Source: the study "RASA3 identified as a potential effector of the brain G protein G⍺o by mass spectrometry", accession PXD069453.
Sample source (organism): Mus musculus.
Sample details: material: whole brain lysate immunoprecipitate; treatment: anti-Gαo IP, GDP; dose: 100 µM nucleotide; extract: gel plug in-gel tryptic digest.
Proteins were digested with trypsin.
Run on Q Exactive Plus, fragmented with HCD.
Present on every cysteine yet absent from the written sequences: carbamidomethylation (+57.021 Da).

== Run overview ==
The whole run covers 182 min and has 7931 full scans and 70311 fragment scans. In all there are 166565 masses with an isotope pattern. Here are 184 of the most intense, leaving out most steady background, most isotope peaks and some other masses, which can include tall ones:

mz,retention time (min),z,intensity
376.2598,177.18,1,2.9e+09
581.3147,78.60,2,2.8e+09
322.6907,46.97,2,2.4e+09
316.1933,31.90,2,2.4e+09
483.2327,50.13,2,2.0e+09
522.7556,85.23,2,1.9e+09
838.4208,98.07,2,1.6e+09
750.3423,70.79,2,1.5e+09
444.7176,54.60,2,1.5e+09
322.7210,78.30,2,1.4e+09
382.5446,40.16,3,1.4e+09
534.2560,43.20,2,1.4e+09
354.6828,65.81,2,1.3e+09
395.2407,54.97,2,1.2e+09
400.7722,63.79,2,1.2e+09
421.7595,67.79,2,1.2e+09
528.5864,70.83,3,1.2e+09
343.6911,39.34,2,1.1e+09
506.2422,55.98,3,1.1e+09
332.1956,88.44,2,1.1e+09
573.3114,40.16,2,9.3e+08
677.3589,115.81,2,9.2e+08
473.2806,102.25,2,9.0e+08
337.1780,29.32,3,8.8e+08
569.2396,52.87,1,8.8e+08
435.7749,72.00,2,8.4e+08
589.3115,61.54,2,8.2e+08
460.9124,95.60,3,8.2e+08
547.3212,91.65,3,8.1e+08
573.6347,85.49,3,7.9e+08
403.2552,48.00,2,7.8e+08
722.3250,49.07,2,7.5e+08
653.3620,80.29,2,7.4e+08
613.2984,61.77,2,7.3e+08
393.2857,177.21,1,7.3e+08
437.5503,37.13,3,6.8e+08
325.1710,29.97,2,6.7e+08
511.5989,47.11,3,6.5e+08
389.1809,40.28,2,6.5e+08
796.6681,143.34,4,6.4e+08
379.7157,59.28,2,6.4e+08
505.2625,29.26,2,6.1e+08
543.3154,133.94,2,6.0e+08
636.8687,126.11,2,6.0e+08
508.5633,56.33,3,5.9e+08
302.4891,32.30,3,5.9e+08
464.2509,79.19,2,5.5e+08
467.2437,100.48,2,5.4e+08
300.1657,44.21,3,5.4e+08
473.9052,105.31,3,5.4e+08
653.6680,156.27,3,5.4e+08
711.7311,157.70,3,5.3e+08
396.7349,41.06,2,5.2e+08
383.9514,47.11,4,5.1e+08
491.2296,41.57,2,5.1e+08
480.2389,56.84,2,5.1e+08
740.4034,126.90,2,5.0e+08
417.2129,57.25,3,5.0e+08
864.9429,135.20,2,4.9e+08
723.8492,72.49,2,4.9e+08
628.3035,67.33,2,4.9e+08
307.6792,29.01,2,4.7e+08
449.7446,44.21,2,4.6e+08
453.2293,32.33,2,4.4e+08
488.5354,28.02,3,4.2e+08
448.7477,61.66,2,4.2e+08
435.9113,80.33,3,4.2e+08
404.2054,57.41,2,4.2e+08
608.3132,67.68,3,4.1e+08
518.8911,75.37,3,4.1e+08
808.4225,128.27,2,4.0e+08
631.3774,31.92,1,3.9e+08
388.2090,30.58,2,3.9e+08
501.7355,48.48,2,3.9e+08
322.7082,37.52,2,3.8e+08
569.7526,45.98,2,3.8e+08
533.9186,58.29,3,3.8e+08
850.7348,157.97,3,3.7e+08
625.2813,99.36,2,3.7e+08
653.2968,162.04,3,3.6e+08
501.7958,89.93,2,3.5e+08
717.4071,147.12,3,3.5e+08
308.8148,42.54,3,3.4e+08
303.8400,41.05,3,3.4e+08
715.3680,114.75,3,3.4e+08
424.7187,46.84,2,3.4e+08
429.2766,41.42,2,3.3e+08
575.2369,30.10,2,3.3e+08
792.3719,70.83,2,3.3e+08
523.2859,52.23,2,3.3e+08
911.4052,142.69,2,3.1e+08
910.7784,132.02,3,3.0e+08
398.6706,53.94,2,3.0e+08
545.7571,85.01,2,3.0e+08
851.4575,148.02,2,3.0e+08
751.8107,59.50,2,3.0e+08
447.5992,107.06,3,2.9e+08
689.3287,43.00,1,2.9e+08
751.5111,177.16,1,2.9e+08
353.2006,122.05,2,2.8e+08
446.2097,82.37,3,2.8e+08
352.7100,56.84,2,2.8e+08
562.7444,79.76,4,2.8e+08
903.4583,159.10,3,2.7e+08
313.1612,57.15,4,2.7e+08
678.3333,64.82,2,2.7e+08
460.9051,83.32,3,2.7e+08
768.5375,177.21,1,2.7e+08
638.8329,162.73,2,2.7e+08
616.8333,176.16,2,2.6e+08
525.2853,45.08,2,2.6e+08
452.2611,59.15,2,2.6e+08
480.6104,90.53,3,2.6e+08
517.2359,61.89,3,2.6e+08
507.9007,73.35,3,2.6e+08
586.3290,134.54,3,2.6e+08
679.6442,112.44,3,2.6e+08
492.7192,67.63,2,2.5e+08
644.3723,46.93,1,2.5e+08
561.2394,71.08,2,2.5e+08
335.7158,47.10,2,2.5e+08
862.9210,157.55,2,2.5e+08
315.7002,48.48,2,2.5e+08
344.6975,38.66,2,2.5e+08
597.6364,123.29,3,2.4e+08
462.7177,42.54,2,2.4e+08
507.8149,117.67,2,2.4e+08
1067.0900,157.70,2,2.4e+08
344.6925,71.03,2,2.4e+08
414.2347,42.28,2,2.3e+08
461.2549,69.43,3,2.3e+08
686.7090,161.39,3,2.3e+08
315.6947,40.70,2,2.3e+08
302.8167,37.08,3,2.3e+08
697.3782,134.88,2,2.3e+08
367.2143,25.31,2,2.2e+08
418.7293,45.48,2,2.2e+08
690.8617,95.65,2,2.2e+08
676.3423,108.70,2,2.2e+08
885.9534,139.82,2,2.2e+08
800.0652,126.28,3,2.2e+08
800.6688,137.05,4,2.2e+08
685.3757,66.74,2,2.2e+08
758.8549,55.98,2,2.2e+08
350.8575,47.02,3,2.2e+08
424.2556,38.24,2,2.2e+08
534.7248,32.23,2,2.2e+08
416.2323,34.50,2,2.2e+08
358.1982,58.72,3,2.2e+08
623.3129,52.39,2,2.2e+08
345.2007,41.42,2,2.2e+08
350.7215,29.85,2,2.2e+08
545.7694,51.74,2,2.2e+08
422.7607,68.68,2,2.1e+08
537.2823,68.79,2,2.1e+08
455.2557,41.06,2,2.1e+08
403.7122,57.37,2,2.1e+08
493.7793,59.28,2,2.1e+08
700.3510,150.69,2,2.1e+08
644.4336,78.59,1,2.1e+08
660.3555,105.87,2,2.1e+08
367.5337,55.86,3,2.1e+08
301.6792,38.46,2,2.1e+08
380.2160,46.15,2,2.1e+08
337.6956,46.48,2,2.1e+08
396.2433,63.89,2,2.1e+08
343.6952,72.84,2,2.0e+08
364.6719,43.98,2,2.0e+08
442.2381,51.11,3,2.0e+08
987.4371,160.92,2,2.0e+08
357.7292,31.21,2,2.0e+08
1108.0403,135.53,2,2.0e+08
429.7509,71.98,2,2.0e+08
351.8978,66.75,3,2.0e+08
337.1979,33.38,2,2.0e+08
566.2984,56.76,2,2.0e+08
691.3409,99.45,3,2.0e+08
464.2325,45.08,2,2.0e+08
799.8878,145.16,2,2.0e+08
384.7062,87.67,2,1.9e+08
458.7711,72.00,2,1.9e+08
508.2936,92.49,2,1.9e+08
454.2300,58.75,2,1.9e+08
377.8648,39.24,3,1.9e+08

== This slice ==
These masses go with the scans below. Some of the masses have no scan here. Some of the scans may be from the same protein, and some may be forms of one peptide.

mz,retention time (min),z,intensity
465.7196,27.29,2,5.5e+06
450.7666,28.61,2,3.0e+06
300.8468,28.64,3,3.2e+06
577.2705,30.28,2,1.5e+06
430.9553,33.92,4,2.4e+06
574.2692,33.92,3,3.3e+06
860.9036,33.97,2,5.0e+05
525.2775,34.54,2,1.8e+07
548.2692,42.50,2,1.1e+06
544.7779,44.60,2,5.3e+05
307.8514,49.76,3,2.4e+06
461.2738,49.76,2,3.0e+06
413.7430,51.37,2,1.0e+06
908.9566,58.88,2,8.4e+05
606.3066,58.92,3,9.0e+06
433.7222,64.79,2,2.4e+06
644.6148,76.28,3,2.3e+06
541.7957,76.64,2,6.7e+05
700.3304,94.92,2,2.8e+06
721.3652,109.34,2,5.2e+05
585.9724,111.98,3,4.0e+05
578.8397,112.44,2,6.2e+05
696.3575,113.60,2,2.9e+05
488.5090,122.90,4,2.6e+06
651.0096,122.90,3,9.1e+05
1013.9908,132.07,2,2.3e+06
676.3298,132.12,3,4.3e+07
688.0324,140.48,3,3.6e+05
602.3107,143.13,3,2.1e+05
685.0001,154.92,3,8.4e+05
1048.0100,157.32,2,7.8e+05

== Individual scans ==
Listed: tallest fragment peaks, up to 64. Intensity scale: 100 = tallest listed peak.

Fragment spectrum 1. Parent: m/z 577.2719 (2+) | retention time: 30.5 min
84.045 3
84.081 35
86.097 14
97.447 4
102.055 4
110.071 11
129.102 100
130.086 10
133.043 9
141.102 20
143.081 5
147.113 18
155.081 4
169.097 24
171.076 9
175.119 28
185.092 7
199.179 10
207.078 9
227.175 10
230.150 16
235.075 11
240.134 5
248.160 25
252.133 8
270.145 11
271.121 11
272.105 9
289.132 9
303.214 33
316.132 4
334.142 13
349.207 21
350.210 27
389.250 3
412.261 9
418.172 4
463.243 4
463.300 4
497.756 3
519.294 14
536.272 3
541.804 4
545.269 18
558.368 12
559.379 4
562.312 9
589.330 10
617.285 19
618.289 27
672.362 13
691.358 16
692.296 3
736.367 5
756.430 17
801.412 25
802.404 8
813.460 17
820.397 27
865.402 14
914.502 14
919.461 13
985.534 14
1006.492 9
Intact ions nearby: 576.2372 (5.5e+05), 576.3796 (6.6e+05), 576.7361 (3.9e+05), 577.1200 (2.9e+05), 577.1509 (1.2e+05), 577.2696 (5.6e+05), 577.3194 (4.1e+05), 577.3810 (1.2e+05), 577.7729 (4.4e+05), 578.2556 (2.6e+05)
Labelled peaks: 84.045 imm(E-H2O); 84.081 imm(K-NH3); 102.055 imm(E); 129.102 y1-H2O; 130.086 y1-NH3; 133.043 imm(C(cam)); 147.113 y1; 171.076 b2-CH4SO; 207.078 a2; 235.075 b2; 270.145 b3-CH4SO; 303.214 y2; 316.132 b3-H2O; 334.142 b3; 463.243 y3; 545.269 precursor-CH4SO²⁺; 562.312 y4; 691.358 y5; 820.397 y6; 919.461 y7; 1006.492 y8
Assignment: M[Oxidation]SVEEVCRK
Posterior probability: 99%
Protein: Sodium/potassium-transporting ATPase subunit alpha-3 (Atp1a3, Q6PIC6)

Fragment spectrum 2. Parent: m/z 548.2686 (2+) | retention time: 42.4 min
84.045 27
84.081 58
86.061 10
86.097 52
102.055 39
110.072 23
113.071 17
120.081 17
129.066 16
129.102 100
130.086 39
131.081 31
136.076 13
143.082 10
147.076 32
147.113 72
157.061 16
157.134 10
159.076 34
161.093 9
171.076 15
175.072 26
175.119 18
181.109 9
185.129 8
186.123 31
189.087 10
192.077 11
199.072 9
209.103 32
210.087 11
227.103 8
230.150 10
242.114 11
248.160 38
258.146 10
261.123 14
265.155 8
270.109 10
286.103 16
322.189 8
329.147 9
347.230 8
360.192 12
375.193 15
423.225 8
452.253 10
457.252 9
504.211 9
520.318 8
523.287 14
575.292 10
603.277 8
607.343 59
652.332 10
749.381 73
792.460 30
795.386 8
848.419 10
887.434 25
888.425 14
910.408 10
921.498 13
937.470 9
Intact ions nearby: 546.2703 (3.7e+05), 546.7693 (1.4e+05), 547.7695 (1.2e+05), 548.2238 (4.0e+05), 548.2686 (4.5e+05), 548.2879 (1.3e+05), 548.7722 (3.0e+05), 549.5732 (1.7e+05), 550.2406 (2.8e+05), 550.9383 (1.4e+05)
Labelled peaks: 84.045 imm(E-H2O); 84.081 imm(K-NH3); 102.055 imm(E); 129.102 y1-H2O; 130.086 y1-NH3; 131.081 a2; 136.076 imm(Y); 147.113 y1; 159.076 b2; 329.147 b4-H2O; 375.193 y6²⁺; 504.211 PEYN internal; 523.287 y4; 603.277 PEYNV internal; 652.332 y5; 749.381 y6; 937.470 y8
Assignment: GTSTPEYNVK
Posterior probability: 99%
Protein: Calpain-5 (Capn5, O08688)

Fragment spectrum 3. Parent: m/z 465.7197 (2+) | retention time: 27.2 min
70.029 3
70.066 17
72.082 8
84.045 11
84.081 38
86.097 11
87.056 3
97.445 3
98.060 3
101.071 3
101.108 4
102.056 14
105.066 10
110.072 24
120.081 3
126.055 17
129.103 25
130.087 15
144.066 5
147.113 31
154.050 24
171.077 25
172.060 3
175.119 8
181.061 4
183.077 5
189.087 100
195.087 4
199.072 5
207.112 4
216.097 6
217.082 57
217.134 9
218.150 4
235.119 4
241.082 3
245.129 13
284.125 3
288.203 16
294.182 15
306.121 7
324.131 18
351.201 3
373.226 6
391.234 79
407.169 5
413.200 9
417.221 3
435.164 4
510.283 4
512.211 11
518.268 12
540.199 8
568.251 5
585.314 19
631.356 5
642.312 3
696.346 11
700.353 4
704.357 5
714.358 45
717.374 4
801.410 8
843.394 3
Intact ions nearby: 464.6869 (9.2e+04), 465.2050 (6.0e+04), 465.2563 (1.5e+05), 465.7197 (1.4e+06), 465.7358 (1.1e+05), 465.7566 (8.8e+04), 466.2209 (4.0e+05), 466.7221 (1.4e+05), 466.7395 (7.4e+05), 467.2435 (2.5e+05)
Labelled peaks: 70.066 imm(P); 84.045 imm(E-H2O); 84.081 imm(K-NH3); 101.108 imm(K); 102.056 imm(E); 110.072 imm(H); 120.081 imm(F); 129.103 y1-H2O; 130.087 y1-NH3; 147.113 y1; 189.087 a2; 195.087 GH internal; 199.072 b2-H2O; 217.082 b2; 217.134 PF-CO internal; 235.119 HP internal; 245.129 PF internal; 294.182 y2; 306.121 EGH-H2O internal; 324.131 EGH internal; 373.226 y3-H2O; 391.234 y3; 413.200 y7-H2O²⁺; 510.283 y4-H2O; 585.314 y5; 696.346 y6-H2O; 714.358 y6; 843.394 y7
Assignment: SEEGHPFK
Posterior probability: 65%
Competing matches: TDEGHPFK [35%]
Protein: Reticulon-3 (Rtn3, Q9ES97), if the peptide is right

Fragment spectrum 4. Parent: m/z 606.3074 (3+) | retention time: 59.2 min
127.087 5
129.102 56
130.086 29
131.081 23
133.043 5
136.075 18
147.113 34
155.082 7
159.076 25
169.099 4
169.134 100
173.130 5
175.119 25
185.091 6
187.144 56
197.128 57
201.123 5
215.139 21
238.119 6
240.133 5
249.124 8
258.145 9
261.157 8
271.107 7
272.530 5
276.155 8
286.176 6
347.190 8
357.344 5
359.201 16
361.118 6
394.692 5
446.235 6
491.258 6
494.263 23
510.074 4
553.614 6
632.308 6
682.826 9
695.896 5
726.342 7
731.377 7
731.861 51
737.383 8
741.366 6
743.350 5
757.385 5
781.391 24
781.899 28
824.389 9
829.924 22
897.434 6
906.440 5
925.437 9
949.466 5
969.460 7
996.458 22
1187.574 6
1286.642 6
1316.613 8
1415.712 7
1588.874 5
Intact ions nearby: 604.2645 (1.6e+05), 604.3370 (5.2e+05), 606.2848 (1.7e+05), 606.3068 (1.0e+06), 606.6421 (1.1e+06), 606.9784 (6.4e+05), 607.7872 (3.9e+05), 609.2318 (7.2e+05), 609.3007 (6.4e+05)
Labelled peaks: 129.102 y1-H2O; 130.086 y1-NH3; 131.081 a2; 147.113 y1; 159.076 b2; 238.119 b3-H2O; 258.145 y2-H2O; 276.155 y2; 347.190 y3; 494.263 y4; 553.614 y14³⁺; 731.861 y12²⁺; 737.383 y6; 781.391 y13²⁺; 781.899 y13²⁺ iso1; 829.924 y14²⁺; 949.466 y8
Assignment: ASPVVEERPDKDFAEK
Posterior probability: 99%
Protein: Isoform 2 of Leucine-rich repeat flightless-interacting protein 1 (Lrrfip1, Q3UZ39-2) (or a close relative)

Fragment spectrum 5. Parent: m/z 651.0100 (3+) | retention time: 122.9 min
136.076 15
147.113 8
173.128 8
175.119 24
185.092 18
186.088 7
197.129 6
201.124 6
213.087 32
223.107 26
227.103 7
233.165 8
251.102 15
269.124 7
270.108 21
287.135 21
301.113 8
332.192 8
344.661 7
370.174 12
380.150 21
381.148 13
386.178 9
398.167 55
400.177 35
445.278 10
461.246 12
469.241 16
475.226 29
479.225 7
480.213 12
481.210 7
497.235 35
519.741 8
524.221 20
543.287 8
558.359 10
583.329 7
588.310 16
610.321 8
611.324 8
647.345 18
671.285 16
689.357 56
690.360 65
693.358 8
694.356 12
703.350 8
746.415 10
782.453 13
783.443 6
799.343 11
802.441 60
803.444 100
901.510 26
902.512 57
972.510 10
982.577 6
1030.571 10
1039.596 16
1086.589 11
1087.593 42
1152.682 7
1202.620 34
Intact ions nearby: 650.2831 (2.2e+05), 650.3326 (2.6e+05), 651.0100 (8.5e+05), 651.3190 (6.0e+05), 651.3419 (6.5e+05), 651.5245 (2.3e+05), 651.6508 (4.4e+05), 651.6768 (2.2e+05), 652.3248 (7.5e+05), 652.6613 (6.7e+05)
Labelled peaks: 147.113 y1; 201.124 y2-NH3; 332.192 y3; 400.177 b6²⁺; 445.278 y4; 519.741 b9-H2O²⁺; 524.221 b4; 558.359 y5; 671.285 b5; 782.453 y7; 799.343 b6; 982.577 y9; 1039.596 y10; 1152.682 y11
Assignment: DRDHFQLGSLSHLLNAK
Posterior probability: 90%
Protein: AP-3 complex subunit beta-2 (Ap3b2, Q9JME5)

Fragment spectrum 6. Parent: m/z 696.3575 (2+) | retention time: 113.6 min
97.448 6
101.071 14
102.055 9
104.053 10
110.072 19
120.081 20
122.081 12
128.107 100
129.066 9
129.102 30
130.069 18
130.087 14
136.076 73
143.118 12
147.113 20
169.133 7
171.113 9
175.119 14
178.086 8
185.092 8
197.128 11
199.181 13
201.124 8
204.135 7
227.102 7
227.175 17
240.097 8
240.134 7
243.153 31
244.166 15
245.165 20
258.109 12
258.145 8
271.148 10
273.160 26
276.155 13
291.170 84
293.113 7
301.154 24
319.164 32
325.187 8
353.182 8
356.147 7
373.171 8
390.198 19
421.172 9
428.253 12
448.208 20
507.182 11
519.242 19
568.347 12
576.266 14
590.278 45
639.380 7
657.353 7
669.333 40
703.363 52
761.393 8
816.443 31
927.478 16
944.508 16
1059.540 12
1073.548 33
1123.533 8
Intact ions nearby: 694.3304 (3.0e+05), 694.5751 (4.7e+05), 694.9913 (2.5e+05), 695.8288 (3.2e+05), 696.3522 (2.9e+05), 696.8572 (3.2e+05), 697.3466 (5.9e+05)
Labelled peaks: 101.071 imm(Q); 102.055 imm(E); 128.107 a1; 129.102 y1-H2O; 130.087 y1-NH3; 136.076 imm(Y); 147.113 y1; 199.181 IL-CO internal; 227.175 IL internal; 240.097 EQ-H2O internal; 258.109 EQ internal; 258.145 y2-H2O; 276.155 y2; 291.170 a2; 293.113 YE internal; 301.154 b2-H2O; 319.164 b2; 373.171 y3-NH3; 390.198 y3; 421.172 YEQ internal; 448.208 b3; 519.242 y4; 576.266 b4; 590.278 y5; 703.363 y6; 816.443 y7; 927.478 y8-NH3; 944.508 y8; 1073.548 y9
Assignment: [Acetyl]-LYEQILAENEK
Posterior probability: 90%
Protein: Protein phosphatase 1 regulatory subunit 12A (Ppp1r12a, Q9DBR7)

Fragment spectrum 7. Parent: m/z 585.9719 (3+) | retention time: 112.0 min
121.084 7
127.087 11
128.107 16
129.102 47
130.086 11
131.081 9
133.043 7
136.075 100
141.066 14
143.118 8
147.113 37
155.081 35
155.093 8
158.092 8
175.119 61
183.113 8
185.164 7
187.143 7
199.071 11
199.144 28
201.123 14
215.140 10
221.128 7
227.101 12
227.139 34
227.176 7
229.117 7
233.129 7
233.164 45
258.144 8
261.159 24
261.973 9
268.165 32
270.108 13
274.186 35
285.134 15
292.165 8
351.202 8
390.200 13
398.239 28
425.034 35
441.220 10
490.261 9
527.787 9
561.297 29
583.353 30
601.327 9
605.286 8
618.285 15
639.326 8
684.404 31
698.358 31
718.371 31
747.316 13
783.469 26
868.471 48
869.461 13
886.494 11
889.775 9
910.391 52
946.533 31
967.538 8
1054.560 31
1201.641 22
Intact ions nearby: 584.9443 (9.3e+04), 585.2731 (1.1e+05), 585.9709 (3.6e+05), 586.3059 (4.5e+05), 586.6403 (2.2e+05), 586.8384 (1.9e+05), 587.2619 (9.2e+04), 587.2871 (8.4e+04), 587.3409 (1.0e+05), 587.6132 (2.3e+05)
Labelled peaks: 131.081 a2; 141.066 b2-H2O; 158.092 y1-NH3; 175.119 y1; 268.165 PGL internal; 270.108 b3-H2O; 274.186 y2; 527.787 y10²⁺; 561.297 y5; 601.327 y11²⁺; 698.358 y6; 868.471 y8; 967.538 y9; 1054.560 y10; 1201.641 y11
Assignment: ASEPGLFSVGLHTGEVR
Posterior probability: 99%
Protein: Protocadherin gamma-A4 (Pcdhga4, Q91XY4)

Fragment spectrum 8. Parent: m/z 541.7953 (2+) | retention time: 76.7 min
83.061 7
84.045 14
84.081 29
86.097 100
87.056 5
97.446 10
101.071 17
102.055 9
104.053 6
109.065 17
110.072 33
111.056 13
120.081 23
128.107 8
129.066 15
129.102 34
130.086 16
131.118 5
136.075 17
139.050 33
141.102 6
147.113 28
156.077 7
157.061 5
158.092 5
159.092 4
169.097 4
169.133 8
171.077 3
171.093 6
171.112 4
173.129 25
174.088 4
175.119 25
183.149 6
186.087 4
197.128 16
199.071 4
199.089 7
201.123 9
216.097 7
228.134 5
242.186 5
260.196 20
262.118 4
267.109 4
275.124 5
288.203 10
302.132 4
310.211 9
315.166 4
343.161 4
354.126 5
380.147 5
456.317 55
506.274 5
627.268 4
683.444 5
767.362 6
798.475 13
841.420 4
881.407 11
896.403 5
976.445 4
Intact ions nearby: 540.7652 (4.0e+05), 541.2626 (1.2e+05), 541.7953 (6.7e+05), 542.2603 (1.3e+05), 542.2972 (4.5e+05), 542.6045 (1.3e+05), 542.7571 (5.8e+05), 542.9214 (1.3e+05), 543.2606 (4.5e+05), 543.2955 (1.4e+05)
Labelled peaks: 84.045 imm(Q-NH3); 84.081 imm(K-NH3); 86.097 imm(L/I); 87.056 imm(N); 101.071 imm(Q); 129.066 a2; 129.102 y1-H2O; 130.086 y1-NH3; 139.050 b2-H2O; 147.113 y1; 157.061 b2; 242.186 y2-H2O; 260.196 y2; 267.109 b3-H2O; 310.211 IPV internal; 343.161 DNI internal; 456.317 y4; 627.268 b6; 683.444 y6; 798.475 y7
Assignment: [Acetyl]-GGQDNIPVLK
Posterior probability: 80%
Protein: Sodium/potassium-transporting ATPase subunit alpha-3 (Atp1a3, Q6PIC6), if the peptide is right

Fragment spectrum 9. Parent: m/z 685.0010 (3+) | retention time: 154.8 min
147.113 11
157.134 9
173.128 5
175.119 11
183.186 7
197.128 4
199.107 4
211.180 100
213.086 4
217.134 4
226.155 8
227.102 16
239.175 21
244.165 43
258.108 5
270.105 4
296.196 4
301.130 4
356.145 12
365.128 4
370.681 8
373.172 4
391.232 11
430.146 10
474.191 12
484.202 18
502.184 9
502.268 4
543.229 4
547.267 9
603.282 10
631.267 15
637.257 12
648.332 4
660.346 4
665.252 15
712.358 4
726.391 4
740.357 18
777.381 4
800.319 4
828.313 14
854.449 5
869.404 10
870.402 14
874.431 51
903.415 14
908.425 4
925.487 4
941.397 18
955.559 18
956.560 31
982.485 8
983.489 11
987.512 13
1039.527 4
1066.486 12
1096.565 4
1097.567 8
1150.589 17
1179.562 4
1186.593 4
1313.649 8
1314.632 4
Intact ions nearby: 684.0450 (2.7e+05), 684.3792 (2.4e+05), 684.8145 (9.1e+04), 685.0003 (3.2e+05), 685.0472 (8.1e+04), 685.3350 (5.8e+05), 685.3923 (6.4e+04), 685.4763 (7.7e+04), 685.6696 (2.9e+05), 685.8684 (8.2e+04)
Labelled peaks: 147.113 y1; 199.107 PE-CO internal; 211.180 a2; 226.155 y2-H2O; 227.102 PE internal; 239.175 b2; 244.165 y2; 258.108 EQ internal; 296.196 b3; 301.130 HY internal; 356.145 PEE internal; 365.128 GFC internal; 370.681 b6²⁺; 391.232 y3; 484.202 PEEQ internal; 502.184 GFCH internal; 502.268 y4-NH3; 648.332 y5; 712.358 a6; 740.357 b6; 777.381 y6; 870.402 y13-H2O²⁺; 874.431 y7; 903.415 b7; 987.512 y8; 1066.486 b8; 1150.589 y9; 1179.562 b9; 1313.649 y10
Assignment: [Delta:H(2)C(2)]-VLGFCHYYLPEEQFPK
Posterior probability: 85%
Protein: Sodium/potassium-transporting ATPase subunit alpha-3 (Atp1a3, Q6PIC6)

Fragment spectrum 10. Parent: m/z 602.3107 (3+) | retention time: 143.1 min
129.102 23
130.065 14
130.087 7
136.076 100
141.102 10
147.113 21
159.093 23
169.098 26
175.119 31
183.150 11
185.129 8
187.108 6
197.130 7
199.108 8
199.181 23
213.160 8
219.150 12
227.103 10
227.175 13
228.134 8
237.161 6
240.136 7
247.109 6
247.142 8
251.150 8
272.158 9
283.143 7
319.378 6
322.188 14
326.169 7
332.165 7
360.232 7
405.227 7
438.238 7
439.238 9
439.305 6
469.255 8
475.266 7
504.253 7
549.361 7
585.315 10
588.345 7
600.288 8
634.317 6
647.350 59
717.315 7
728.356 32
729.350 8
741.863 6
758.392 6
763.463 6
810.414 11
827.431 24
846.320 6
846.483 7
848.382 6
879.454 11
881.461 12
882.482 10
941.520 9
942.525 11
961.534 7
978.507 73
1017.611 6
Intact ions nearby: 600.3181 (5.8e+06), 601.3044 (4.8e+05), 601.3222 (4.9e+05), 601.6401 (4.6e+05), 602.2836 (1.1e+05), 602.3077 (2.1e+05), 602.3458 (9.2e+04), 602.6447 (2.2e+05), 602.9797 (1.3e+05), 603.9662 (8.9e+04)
Labelled peaks: 136.076 imm(Y); 141.102 PA-CO internal; 169.098 PA internal; 175.119 y1; 197.130 VP internal; 199.108 PE-CO internal; 227.103 PE internal; 228.134 QV internal; 251.150 HL internal; 322.188 b3; 326.169 PEV internal; 469.255 b4; 600.288 b5; 647.350 y5; 728.356 b6; 810.414 y6; 827.431 b7; 881.461 y7; 978.507 y8
Assignment: AHLFMQVPAYPEVFR
Posterior probability: 98%
Protein: Pleckstrin homology domain-containing family A member 6 (Plekha6, Q7TQG1)

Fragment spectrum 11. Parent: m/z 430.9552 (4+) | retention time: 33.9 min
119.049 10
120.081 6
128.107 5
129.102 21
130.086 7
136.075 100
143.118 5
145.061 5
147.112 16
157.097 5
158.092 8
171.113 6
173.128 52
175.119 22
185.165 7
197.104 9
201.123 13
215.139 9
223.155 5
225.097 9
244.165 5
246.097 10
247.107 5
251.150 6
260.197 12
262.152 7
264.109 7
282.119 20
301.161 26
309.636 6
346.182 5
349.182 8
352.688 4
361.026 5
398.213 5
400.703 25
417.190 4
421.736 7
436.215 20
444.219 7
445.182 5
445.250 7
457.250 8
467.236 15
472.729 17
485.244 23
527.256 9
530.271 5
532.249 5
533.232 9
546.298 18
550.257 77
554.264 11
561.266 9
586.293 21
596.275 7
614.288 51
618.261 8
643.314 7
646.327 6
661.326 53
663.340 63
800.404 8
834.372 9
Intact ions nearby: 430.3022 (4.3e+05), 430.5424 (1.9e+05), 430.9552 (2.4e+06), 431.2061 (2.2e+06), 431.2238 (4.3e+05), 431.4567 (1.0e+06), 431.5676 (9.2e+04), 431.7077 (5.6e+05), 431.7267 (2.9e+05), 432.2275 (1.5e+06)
Labelled peaks: 136.075 imm(Y); 145.061 b2; 158.092 y1-NH3; 175.119 y1; 197.104 SH-CO internal; 223.155 HL-CO internal; 225.097 SH internal; 251.150 HL internal; 262.152 y2; 264.109 GSH-H2O internal; 282.119 GSH internal; 301.161 b3; 349.182 y3; 398.213 b4; 400.703 y7²⁺; 436.215 y4; 444.219 y8²⁺; 445.182 YGSH internal; 457.250 a5; 467.236 b5-H2O; 472.729 y9²⁺; 485.244 b5; 532.249 y5-H2O; 533.232 y5-NH3; 550.257 y5; 554.264 y10²⁺; 586.293 a6; 596.275 b6-H2O; 614.288 b6; 663.340 y6; 800.404 y7; 834.372 b8
Assignment: SGRPSEYGSHLNSSSR
Posterior probability: 99%
Protein: a variant or close relative of Isoform 2 of Leucine-rich repeat flightless-interacting protein 1 (Lrrfip1, Q3UZ39-2)

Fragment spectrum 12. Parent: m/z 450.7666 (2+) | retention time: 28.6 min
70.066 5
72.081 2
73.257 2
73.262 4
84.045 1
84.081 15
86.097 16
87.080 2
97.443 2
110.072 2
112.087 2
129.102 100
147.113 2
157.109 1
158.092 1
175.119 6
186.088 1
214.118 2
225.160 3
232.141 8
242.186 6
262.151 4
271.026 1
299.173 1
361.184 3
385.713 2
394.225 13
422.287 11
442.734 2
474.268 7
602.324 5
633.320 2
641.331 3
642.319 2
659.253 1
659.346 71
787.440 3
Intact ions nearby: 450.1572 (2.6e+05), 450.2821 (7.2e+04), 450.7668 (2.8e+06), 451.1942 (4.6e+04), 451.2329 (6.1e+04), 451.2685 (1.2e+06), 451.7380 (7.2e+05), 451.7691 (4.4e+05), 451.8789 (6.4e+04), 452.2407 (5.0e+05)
Labelled peaks: 84.045 imm(E-H2O); 84.081 imm(K-NH3); 86.097 imm(L/I); 112.087 imm(R-NH3); 157.109 y1-H2O; 158.092 y1-NH3; 175.119 y1; 186.088 GQ internal; 225.160 b2-NH3; 232.141 y2; 242.186 b2; 299.173 GQL internal; 361.184 y3; 385.713 y7-NH3²⁺; 394.225 y7²⁺; 474.268 y4; 602.324 y5; 641.331 y6-H2O; 642.319 y6-NH3; 659.346 y6; 787.440 y7
Assignment: LKGQLEGR
Posterior probability: 99%
Protein: Isoform 2 of Leucine-rich repeat flightless-interacting protein 1 (Lrrfip1, Q3UZ39-2) (or a close relative)

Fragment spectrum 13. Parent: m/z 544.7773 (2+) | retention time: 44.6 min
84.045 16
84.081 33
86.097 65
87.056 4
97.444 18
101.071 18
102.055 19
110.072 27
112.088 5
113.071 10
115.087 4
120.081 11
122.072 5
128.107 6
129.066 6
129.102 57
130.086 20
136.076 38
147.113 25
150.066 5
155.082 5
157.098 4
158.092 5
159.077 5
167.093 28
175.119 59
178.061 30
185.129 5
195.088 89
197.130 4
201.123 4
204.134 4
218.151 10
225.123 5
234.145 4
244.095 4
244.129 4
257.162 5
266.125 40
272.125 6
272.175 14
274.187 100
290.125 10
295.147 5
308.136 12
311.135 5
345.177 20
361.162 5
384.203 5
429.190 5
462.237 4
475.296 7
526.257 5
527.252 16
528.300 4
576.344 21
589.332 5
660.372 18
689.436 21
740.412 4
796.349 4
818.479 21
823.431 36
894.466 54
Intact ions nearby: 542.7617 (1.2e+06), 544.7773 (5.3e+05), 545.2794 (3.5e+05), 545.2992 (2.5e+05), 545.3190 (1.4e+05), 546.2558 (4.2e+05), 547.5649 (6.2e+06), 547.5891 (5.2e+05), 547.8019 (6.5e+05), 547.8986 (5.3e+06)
Labelled peaks: 110.072 imm(H); 112.088 imm(R-NH3); 136.076 imm(Y); 158.092 y1-NH3; 167.093 a2; 175.119 y1; 195.088 b2; 201.123 VT internal; 257.162 y2-NH3; 266.125 b3; 274.187 y2; 429.190 b4; 589.332 y5; 660.372 y6; 823.431 y7; 894.466 y8
Assignment: GHAYAVTDVR
Posterior probability: 99%
Protein: Calpain-5 (Capn5, O08688)

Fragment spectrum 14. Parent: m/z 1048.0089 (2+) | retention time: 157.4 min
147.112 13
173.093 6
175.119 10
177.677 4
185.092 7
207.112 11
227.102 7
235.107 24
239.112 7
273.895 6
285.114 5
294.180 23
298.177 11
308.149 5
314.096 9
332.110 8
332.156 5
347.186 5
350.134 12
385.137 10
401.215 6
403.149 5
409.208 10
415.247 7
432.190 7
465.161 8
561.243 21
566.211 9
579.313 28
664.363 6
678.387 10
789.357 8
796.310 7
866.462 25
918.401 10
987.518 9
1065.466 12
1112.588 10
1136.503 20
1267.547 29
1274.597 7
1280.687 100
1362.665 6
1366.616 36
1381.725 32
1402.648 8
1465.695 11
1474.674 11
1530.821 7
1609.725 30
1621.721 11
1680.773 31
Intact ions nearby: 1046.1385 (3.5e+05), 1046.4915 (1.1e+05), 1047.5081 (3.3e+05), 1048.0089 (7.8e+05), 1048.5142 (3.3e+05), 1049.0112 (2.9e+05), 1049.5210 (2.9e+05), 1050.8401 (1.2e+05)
Labelled peaks: 175.119 y1; 185.092 b2-H2O; 298.177 b3-H2O; 401.215 y3; 561.243 y4; 789.357 y6; 918.401 y7; 1065.466 y8; 1136.503 y9; 1267.547 y10; 1366.616 y11; 1465.695 y12; 1609.725 y14; 1680.773 y15
Assignment: TTLVAGSVVMAFEEVCPER
Posterior probability: 99%
Protein: AP-3 complex subunit beta-2 (Ap3b2, Q9JME5)

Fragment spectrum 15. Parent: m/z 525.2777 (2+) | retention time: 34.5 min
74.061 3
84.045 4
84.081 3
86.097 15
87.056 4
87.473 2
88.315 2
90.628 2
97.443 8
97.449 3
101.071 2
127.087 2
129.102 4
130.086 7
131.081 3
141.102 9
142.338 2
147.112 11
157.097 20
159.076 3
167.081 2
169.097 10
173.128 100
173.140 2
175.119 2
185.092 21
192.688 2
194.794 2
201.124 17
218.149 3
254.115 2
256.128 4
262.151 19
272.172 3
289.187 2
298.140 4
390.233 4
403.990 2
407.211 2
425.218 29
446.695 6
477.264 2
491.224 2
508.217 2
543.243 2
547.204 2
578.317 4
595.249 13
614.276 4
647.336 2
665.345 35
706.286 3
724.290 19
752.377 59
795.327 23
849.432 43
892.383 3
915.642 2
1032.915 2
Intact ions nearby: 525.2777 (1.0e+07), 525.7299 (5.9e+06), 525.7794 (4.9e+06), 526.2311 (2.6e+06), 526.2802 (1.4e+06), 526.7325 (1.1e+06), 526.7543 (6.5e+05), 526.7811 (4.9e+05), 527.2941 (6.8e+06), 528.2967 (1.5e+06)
Labelled peaks: 74.061 imm(T); 84.081 imm(K-NH3); 86.097 imm(L/I); 129.102 y1-H2O; 130.086 y1-NH3; 147.112 y1; 157.097 PS-CO internal; 167.081 PS-H2O internal; 173.128 a2; 185.092 PS internal; 201.124 b2; 218.149 y2; 289.187 y3; 390.233 y4; 425.218 y9²⁺; 477.264 y5; 578.317 y6; 647.336 y7-H2O; 665.345 y7; 752.377 y8; 849.432 y9
Assignment: SLPSSTSTAAK
Posterior probability: 99%
Protein: Protein phosphatase 1 regulatory subunit 12A (Ppp1r12a, Q9DBR7)

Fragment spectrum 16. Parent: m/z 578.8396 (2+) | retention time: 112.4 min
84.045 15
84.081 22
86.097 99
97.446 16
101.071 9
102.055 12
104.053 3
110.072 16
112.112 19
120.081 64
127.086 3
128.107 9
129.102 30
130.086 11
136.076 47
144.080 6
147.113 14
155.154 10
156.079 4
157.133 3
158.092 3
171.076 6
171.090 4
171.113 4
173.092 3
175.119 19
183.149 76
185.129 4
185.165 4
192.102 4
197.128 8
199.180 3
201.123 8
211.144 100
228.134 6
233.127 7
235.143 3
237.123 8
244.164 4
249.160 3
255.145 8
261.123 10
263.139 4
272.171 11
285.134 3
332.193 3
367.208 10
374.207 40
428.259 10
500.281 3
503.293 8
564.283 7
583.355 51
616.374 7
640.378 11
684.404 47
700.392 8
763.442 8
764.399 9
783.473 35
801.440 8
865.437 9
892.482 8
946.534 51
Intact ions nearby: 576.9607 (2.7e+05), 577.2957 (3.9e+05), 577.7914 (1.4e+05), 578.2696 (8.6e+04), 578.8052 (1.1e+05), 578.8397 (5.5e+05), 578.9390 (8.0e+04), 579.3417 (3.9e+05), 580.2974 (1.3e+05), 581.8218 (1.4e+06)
Labelled peaks: 86.097 imm(L/I); 112.112 a1; 136.076 imm(Y); 158.092 y1-NH3; 175.119 y1; 183.149 a2; 201.123 VT internal; 211.144 b2; 235.143 YV-CO internal; 255.145 y2-NH3; 263.139 YV internal; 272.171 y2; 374.207 b3; 500.281 y9-H2O²⁺; 583.355 y5; 684.404 y6; 783.473 y7; 946.534 y8
Assignment: [Delta:H(2)C(2)]-LAYVTPTIPR
Posterior probability: 85%
Protein: Protein phosphatase 1 regulatory subunit 12A (Ppp1r12a, Q9DBR7)

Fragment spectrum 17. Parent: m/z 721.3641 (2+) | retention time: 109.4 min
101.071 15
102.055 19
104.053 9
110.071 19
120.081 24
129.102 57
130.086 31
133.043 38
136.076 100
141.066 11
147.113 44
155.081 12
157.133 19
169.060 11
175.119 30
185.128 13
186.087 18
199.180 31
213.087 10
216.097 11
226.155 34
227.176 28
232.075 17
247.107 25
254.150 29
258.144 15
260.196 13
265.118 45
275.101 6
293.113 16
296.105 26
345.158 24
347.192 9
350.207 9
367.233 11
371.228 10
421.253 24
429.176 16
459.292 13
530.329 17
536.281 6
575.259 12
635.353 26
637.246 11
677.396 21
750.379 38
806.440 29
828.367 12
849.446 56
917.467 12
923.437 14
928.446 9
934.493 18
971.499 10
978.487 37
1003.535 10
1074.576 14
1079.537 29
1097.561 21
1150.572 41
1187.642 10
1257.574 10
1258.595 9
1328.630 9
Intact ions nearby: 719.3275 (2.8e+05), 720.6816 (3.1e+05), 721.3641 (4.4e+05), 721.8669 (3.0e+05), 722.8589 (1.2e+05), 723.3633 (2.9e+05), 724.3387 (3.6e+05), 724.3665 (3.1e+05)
Labelled peaks: 101.071 imm(Q); 102.055 imm(E); 120.081 imm(F); 129.102 y1-H2O; 130.086 y1-NH3; 133.043 imm(C(cam)); 136.076 imm(Y); 147.113 y1; 157.133 a2; 185.128 b2; 260.196 y2; 345.158 b3; 371.228 y3-NH3; 459.292 y4; 530.329 y5; 677.396 y6; 806.440 y7; 917.467 y8-NH3; 934.493 y8; 1097.561 y9; 1328.630 y11
Assignment: IACYQEFAAQLK
Posterior probability: 99%
Protein: Phosphatidylinositol 3,4,5-trisphosphate-dependent Rac exchanger 1 protein (Prex1, Q69ZK0)
Likely co-fragmented peptide: EYATEVDVDFVR, charge 2, m/z 721.84; its peaks: 175.119 y1; 293.113 b2; 421.253 y3; 536.281 y4; 635.353 y5; 750.379 y6; 849.446 y7; 978.487 y8; 1079.537 y9; 1150.572 y10

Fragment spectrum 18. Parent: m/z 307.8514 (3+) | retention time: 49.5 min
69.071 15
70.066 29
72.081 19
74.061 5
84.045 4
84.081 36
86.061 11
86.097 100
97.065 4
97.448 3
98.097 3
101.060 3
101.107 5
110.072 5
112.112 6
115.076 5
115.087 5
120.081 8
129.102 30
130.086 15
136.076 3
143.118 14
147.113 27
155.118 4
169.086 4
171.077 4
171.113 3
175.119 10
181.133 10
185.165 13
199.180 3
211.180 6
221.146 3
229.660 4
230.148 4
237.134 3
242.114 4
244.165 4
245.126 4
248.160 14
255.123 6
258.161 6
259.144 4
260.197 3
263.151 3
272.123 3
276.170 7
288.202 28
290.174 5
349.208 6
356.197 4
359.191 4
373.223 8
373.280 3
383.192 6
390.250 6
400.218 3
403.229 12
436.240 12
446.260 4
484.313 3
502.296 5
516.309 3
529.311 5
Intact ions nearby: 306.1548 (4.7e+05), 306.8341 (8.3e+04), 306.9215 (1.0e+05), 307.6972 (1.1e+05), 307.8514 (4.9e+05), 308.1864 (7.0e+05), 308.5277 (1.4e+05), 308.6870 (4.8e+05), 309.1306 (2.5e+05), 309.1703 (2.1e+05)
Labelled peaks: 70.066 imm(P); 74.061 y1²⁺; 84.081 imm(K-NH3); 86.097 imm(L/I); 101.107 a1; 120.081 imm(F); 129.102 y1-H2O; 130.086 y1-NH3; 147.113 y1; 230.148 y2-H2O; 245.126 FP internal; 248.160 y2; 258.161 b2-H2O; 259.144 b2-NH3; 276.170 b2; 349.208 y3; 356.197 b3-NH3; 373.223 b3; 436.240 y4
Assignment: KFPISTTK
Posterior probability: 99%
Protein: Protein phosphatase 1 regulatory subunit 12A (Ppp1r12a, Q9DBR7)

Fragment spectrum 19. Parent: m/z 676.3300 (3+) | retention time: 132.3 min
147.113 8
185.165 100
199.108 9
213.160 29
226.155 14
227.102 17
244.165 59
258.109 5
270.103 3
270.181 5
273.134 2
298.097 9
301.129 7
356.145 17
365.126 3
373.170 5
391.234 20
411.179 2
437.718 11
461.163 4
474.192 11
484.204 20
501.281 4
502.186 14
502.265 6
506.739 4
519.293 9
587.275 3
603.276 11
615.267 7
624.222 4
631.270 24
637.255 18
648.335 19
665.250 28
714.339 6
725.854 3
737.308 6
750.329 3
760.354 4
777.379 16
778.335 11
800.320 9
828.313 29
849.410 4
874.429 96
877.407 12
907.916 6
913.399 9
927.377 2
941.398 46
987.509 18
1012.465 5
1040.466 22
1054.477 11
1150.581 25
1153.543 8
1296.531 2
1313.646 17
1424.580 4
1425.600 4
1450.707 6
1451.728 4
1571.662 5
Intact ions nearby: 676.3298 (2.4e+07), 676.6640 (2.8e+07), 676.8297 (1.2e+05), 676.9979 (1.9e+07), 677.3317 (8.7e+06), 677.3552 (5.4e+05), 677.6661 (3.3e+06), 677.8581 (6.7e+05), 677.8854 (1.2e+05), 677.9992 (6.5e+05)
Against scan 9, this peptide measures about 26.01 Da lighter. Recurring here: scan 9's y2, y3, y5, y6, y7, y8, y9 and y10. Shifted by that mass: that scan's b2 to 213.160, b3 to 270.181, b6 to 714.339, b7 to 877.407, b8 to 1040.466.
Labelled peaks: 147.113 y1; 185.165 a2; 199.108 PE-CO internal; 213.160 b2; 226.155 y2-H2O; 227.102 PE internal; 244.165 y2; 258.109 EQ internal; 270.103 CH-CO internal; 270.181 b3; 273.134 HY-CO internal; 298.097 CH internal; 301.129 HY internal; 356.145 PEE internal; 365.126 GFC internal; 391.234 y3; 437.718 y7²⁺; 461.163 CHY internal; 484.204 PEEQ internal; 501.281 y4-H2O; 502.186 GFCH internal; 502.265 y4-NH3; 519.293 y4; 624.222 CHYY internal; 631.270 PEEQF internal; 648.335 y5; 714.339 b6; 725.854 y11²⁺; 760.354 y6-NH3; 777.379 y6; 849.410 a7; 874.429 y7; 877.407 b7; 907.916 y14²⁺; 987.509 y8; 1012.465 a8; 1040.466 b8; 1150.581 y9; 1153.543 b9; 1313.646 y10; 1450.707 y11
Assignment: VLGFCHYYLPEEQFPK
Posterior probability: 99%
Protein: Sodium/potassium-transporting ATPase subunit alpha-3 (Atp1a3, Q6PIC6)

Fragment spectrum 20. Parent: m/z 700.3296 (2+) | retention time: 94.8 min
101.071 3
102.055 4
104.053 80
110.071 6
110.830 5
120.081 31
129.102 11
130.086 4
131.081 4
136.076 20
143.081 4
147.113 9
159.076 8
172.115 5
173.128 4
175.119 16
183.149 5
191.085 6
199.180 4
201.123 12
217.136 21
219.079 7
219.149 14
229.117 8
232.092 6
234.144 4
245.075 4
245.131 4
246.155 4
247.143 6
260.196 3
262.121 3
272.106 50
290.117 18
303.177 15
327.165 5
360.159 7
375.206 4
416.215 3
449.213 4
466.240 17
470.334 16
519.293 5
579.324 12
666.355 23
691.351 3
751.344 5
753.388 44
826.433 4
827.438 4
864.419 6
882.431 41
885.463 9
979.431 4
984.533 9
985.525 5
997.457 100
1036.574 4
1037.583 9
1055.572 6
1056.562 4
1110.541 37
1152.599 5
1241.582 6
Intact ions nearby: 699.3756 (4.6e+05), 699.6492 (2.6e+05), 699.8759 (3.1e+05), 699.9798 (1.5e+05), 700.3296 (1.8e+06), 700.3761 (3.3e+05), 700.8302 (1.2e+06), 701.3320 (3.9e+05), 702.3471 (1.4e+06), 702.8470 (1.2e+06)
Labelled peaks: 102.055 imm(E); 104.053 imm(M); 131.081 a2; 136.076 imm(Y); 159.076 b2; 173.128 SL-CO internal; 175.119 y1; 191.085 SM-CO internal; 201.123 SL internal; 217.136 ML-CO internal; 219.079 SM internal; 229.117 LD internal; 245.075 DE internal; 245.131 ML internal; 246.155 y2; 262.121 a3; 272.106 b3-H2O; 290.117 b3; 303.177 y3; 360.159 MLD internal; 449.213 y4-NH3; 466.240 y4; 579.324 y5; 666.355 y6; 753.388 y7; 864.419 y8-H2O; 882.431 y8; 997.457 y9; 1110.541 y10; 1241.582 y11
Assignment: ASMLDESSLYGAR
Posterior probability: 99%
Protein: Isoform 2 of Leucine-rich repeat flightless-interacting protein 1 (Lrrfip1, Q3UZ39-2) (or a close relative)

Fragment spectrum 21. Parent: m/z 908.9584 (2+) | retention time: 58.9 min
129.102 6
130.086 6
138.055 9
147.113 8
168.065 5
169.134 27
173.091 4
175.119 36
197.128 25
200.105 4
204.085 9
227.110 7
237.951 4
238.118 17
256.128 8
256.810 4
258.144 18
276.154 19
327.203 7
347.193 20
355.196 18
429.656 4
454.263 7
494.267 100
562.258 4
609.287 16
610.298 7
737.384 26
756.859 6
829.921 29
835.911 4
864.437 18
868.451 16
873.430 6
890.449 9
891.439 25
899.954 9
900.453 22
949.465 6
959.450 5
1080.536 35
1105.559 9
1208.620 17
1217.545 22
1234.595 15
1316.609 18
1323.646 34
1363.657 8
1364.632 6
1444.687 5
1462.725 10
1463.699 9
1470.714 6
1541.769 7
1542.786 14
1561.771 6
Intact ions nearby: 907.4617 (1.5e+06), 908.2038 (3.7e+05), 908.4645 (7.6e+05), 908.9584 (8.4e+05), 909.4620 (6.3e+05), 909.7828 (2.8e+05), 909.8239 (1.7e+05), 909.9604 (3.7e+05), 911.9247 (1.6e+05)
The same neutral mass as scan 4, in a different charge state and at about the same time. Shared peaks include that scan's y1, y2, y3, y4, y6, y8 and y14²⁺.
Labelled peaks: 129.102 y1-H2O; 130.086 y1-NH3; 147.113 y1; 169.134 PV-CO internal; 197.128 PV internal; 238.118 b3-H2O; 256.128 b3; 258.144 y2-H2O; 276.154 y2; 327.203 a4; 347.193 y3; 355.196 b4; 454.263 b5; 494.267 y4; 609.287 y5; 737.384 y6; 829.921 y14²⁺; 835.911 b15²⁺; 864.437 y15-H2O²⁺; 868.451 b8; 873.430 y15²⁺; 899.954 precursor-H2O²⁺; 900.453 precursor-NH3²⁺; 949.465 y8; 1080.536 b10; 1105.559 y9; 1208.620 b11; 1234.595 y10; 1323.646 b12; 1363.657 y11; 1444.687 y12-H2O; 1462.725 y12; 1470.714 b13; 1541.769 b14; 1561.771 y13
Assignment: ASPVVEERPDKDFAEK
Posterior probability: 99%
Protein: Isoform 2 of Leucine-rich repeat flightless-interacting protein 1 (Lrrfip1, Q3UZ39-2) (or a close relative)

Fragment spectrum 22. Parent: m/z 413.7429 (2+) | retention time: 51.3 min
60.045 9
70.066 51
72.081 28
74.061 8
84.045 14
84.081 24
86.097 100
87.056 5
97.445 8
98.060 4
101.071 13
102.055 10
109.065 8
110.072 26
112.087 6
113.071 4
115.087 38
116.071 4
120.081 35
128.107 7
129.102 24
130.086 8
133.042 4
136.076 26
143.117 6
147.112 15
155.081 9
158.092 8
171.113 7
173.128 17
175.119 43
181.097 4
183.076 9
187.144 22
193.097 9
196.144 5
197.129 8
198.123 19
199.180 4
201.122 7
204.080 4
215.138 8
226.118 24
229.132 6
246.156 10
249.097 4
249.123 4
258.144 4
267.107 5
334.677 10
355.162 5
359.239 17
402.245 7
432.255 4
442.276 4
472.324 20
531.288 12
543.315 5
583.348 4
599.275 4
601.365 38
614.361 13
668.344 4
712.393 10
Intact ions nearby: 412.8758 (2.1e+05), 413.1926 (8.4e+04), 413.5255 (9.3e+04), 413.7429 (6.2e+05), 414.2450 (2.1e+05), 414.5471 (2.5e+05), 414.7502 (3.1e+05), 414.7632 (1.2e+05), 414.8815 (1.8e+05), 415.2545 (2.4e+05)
Labelled peaks: 70.066 a1; 84.045 imm(E-H2O); 86.097 imm(L/I); 98.060 b1; 101.071 imm(Q); 102.055 imm(E); 112.087 imm(R-NH3); 158.092 y1-NH3; 175.119 y1; 198.123 a2; 226.118 b2; 229.132 y2-NH3; 246.156 y2; 355.162 b3; 359.239 y3; 472.324 y4; 601.365 y5; 712.393 y6-NH3
Assignment: [Delta:H(2)C(2)]-AQEILAR
Posterior probability: 90%
Protein: Sodium/potassium-transporting ATPase subunit alpha-3 (Atp1a3, Q6PIC6)

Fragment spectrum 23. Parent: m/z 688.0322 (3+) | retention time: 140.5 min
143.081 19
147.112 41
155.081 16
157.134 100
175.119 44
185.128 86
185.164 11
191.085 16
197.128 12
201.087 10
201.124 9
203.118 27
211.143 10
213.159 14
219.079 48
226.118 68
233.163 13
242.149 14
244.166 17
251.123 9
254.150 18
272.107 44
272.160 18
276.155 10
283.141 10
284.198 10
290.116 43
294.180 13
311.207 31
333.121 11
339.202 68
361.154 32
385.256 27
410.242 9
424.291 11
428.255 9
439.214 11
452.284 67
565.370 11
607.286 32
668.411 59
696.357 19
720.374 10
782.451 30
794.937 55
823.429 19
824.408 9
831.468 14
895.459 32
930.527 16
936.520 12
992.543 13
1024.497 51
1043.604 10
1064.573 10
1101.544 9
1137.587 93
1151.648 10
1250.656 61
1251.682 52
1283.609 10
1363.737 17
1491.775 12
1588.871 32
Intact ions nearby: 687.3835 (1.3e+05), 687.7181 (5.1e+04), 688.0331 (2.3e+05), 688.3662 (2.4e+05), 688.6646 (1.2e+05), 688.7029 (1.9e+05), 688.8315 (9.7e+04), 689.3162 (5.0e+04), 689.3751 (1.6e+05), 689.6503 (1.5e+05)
Labelled peaks: 147.112 y1; 157.134 a2; 185.128 b2; 226.118 APG internal; 242.149 GAL internal; 244.166 a3; 254.150 b3-H2O; 272.107 ASM-H2O internal; 272.160 b3; 276.155 y2; 290.116 ASM internal; 339.202 PGAL internal; 361.154 ASMA internal; 439.214 y3; 452.284 PGALL internal; 565.370 PGALLL internal; 696.357 y5; 794.937 y14²⁺; 824.408 y6; 895.459 y7; 1024.497 y8; 1137.587 y9; 1250.656 y10; 1363.737 y11; 1588.871 y14
Assignment: IASMAPGALLLEAQKEYEK
Posterior probability: 99%
Protein: Vacuolar protein sorting-associated protein 16 homolog (Vps16, Q920Q4)

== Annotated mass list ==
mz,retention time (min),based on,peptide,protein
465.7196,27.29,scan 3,SEEGHPFK (uncertain),"Rtn3, if the peptide is right"
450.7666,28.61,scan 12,LKGQLEGR,Lrrfip1 (or a close relative)
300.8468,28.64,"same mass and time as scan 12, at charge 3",LKGQLEGR,Lrrfip1 (or a close relative)
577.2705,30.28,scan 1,M[Oxidation]SVEEVCRK,Atp1a3
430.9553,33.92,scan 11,SGRPSEYGSHLNSSSR,a variant or close relative of Lrrfip1
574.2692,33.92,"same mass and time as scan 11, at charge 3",SGRPSEYGSHLNSSSR,a variant or close relative of Lrrfip1
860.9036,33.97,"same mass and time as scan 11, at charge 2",SGRPSEYGSHLNSSSR,a variant or close relative of Lrrfip1
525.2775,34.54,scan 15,SLPSSTSTAAK,Ppp1r12a
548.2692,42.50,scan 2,GTSTPEYNVK,Capn5
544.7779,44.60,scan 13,GHAYAVTDVR,Capn5
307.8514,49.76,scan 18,KFPISTTK,Ppp1r12a
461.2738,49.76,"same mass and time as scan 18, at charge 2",KFPISTTK,Ppp1r12a
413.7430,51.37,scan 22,[Delta:H(2)C(2)]-AQEILAR,Atp1a3
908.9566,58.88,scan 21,ASPVVEERPDKDFAEK,Lrrfip1 (or a close relative)
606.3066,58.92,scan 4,ASPVVEERPDKDFAEK,Lrrfip1 (or a close relative)
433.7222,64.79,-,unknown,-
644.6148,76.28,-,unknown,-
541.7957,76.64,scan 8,[Acetyl]-GGQDNIPVLK (uncertain),"Atp1a3, if the peptide is right"
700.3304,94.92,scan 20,ASMLDESSLYGAR,Lrrfip1 (or a close relative)
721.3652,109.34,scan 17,IACYQEFAAQLK,Prex1
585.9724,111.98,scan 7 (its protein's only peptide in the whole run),ASEPGLFSVGLHTGEVR,Pcdhga4 (rests on one peptide)
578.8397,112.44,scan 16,[Delta:H(2)C(2)]-LAYVTPTIPR,Ppp1r12a
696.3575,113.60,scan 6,[Acetyl]-LYEQILAENEK,Ppp1r12a
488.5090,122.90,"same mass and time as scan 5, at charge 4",DRDHFQLGSLSHLLNAK,Ap3b2
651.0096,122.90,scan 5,DRDHFQLGSLSHLLNAK,Ap3b2
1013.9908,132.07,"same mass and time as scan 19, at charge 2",VLGFCHYYLPEEQFPK,Atp1a3
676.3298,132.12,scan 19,VLGFCHYYLPEEQFPK,Atp1a3
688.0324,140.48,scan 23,IASMAPGALLLEAQKEYEK,Vps16
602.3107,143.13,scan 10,AHLFMQVPAYPEVFR,Plekha6
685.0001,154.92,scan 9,[Delta:H(2)C(2)]-VLGFCHYYLPEEQFPK,Atp1a3
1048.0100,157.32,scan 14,TTLVAGSVVMAFEEVCPER,Ap3b2

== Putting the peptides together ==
- Scans 1, 9, 19 and 22: 3 peptides of Sodium/potassium-transporting ATPase subunit alpha-3 (Atp1a3, Q6PIC6). These scans cover residues 36-44, 58-64 and 542-557 of its 1013 residues. Scan 8 may belong here too.
- Scans 2 and 13: 2 peptides of Calpain-5 (Capn5, O08688). These scans cover residues 251-260 and 556-565 of its 640 residues.
- Scans 4, 11, 12, 20 and 21: 4 peptides of Isoform 2 of Leucine-rich repeat flightless-interacting protein 1 (Lrrfip1, Q3UZ39-2) or of its close relatives.
- Scans 5 and 14: 2 peptides of AP-3 complex subunit beta-2 (Ap3b2, Q9JME5). These scans cover residues 195-213 and 618-634 of its 1082 residues.
- Scans 6, 15, 16 and 18: 4 peptides of Protein phosphatase 1 regulatory subunit 12A (Ppp1r12a, Q9DBR7). These scans cover residues 413-420, 494-503, 585-595 and 934-944 of its 1029 residues.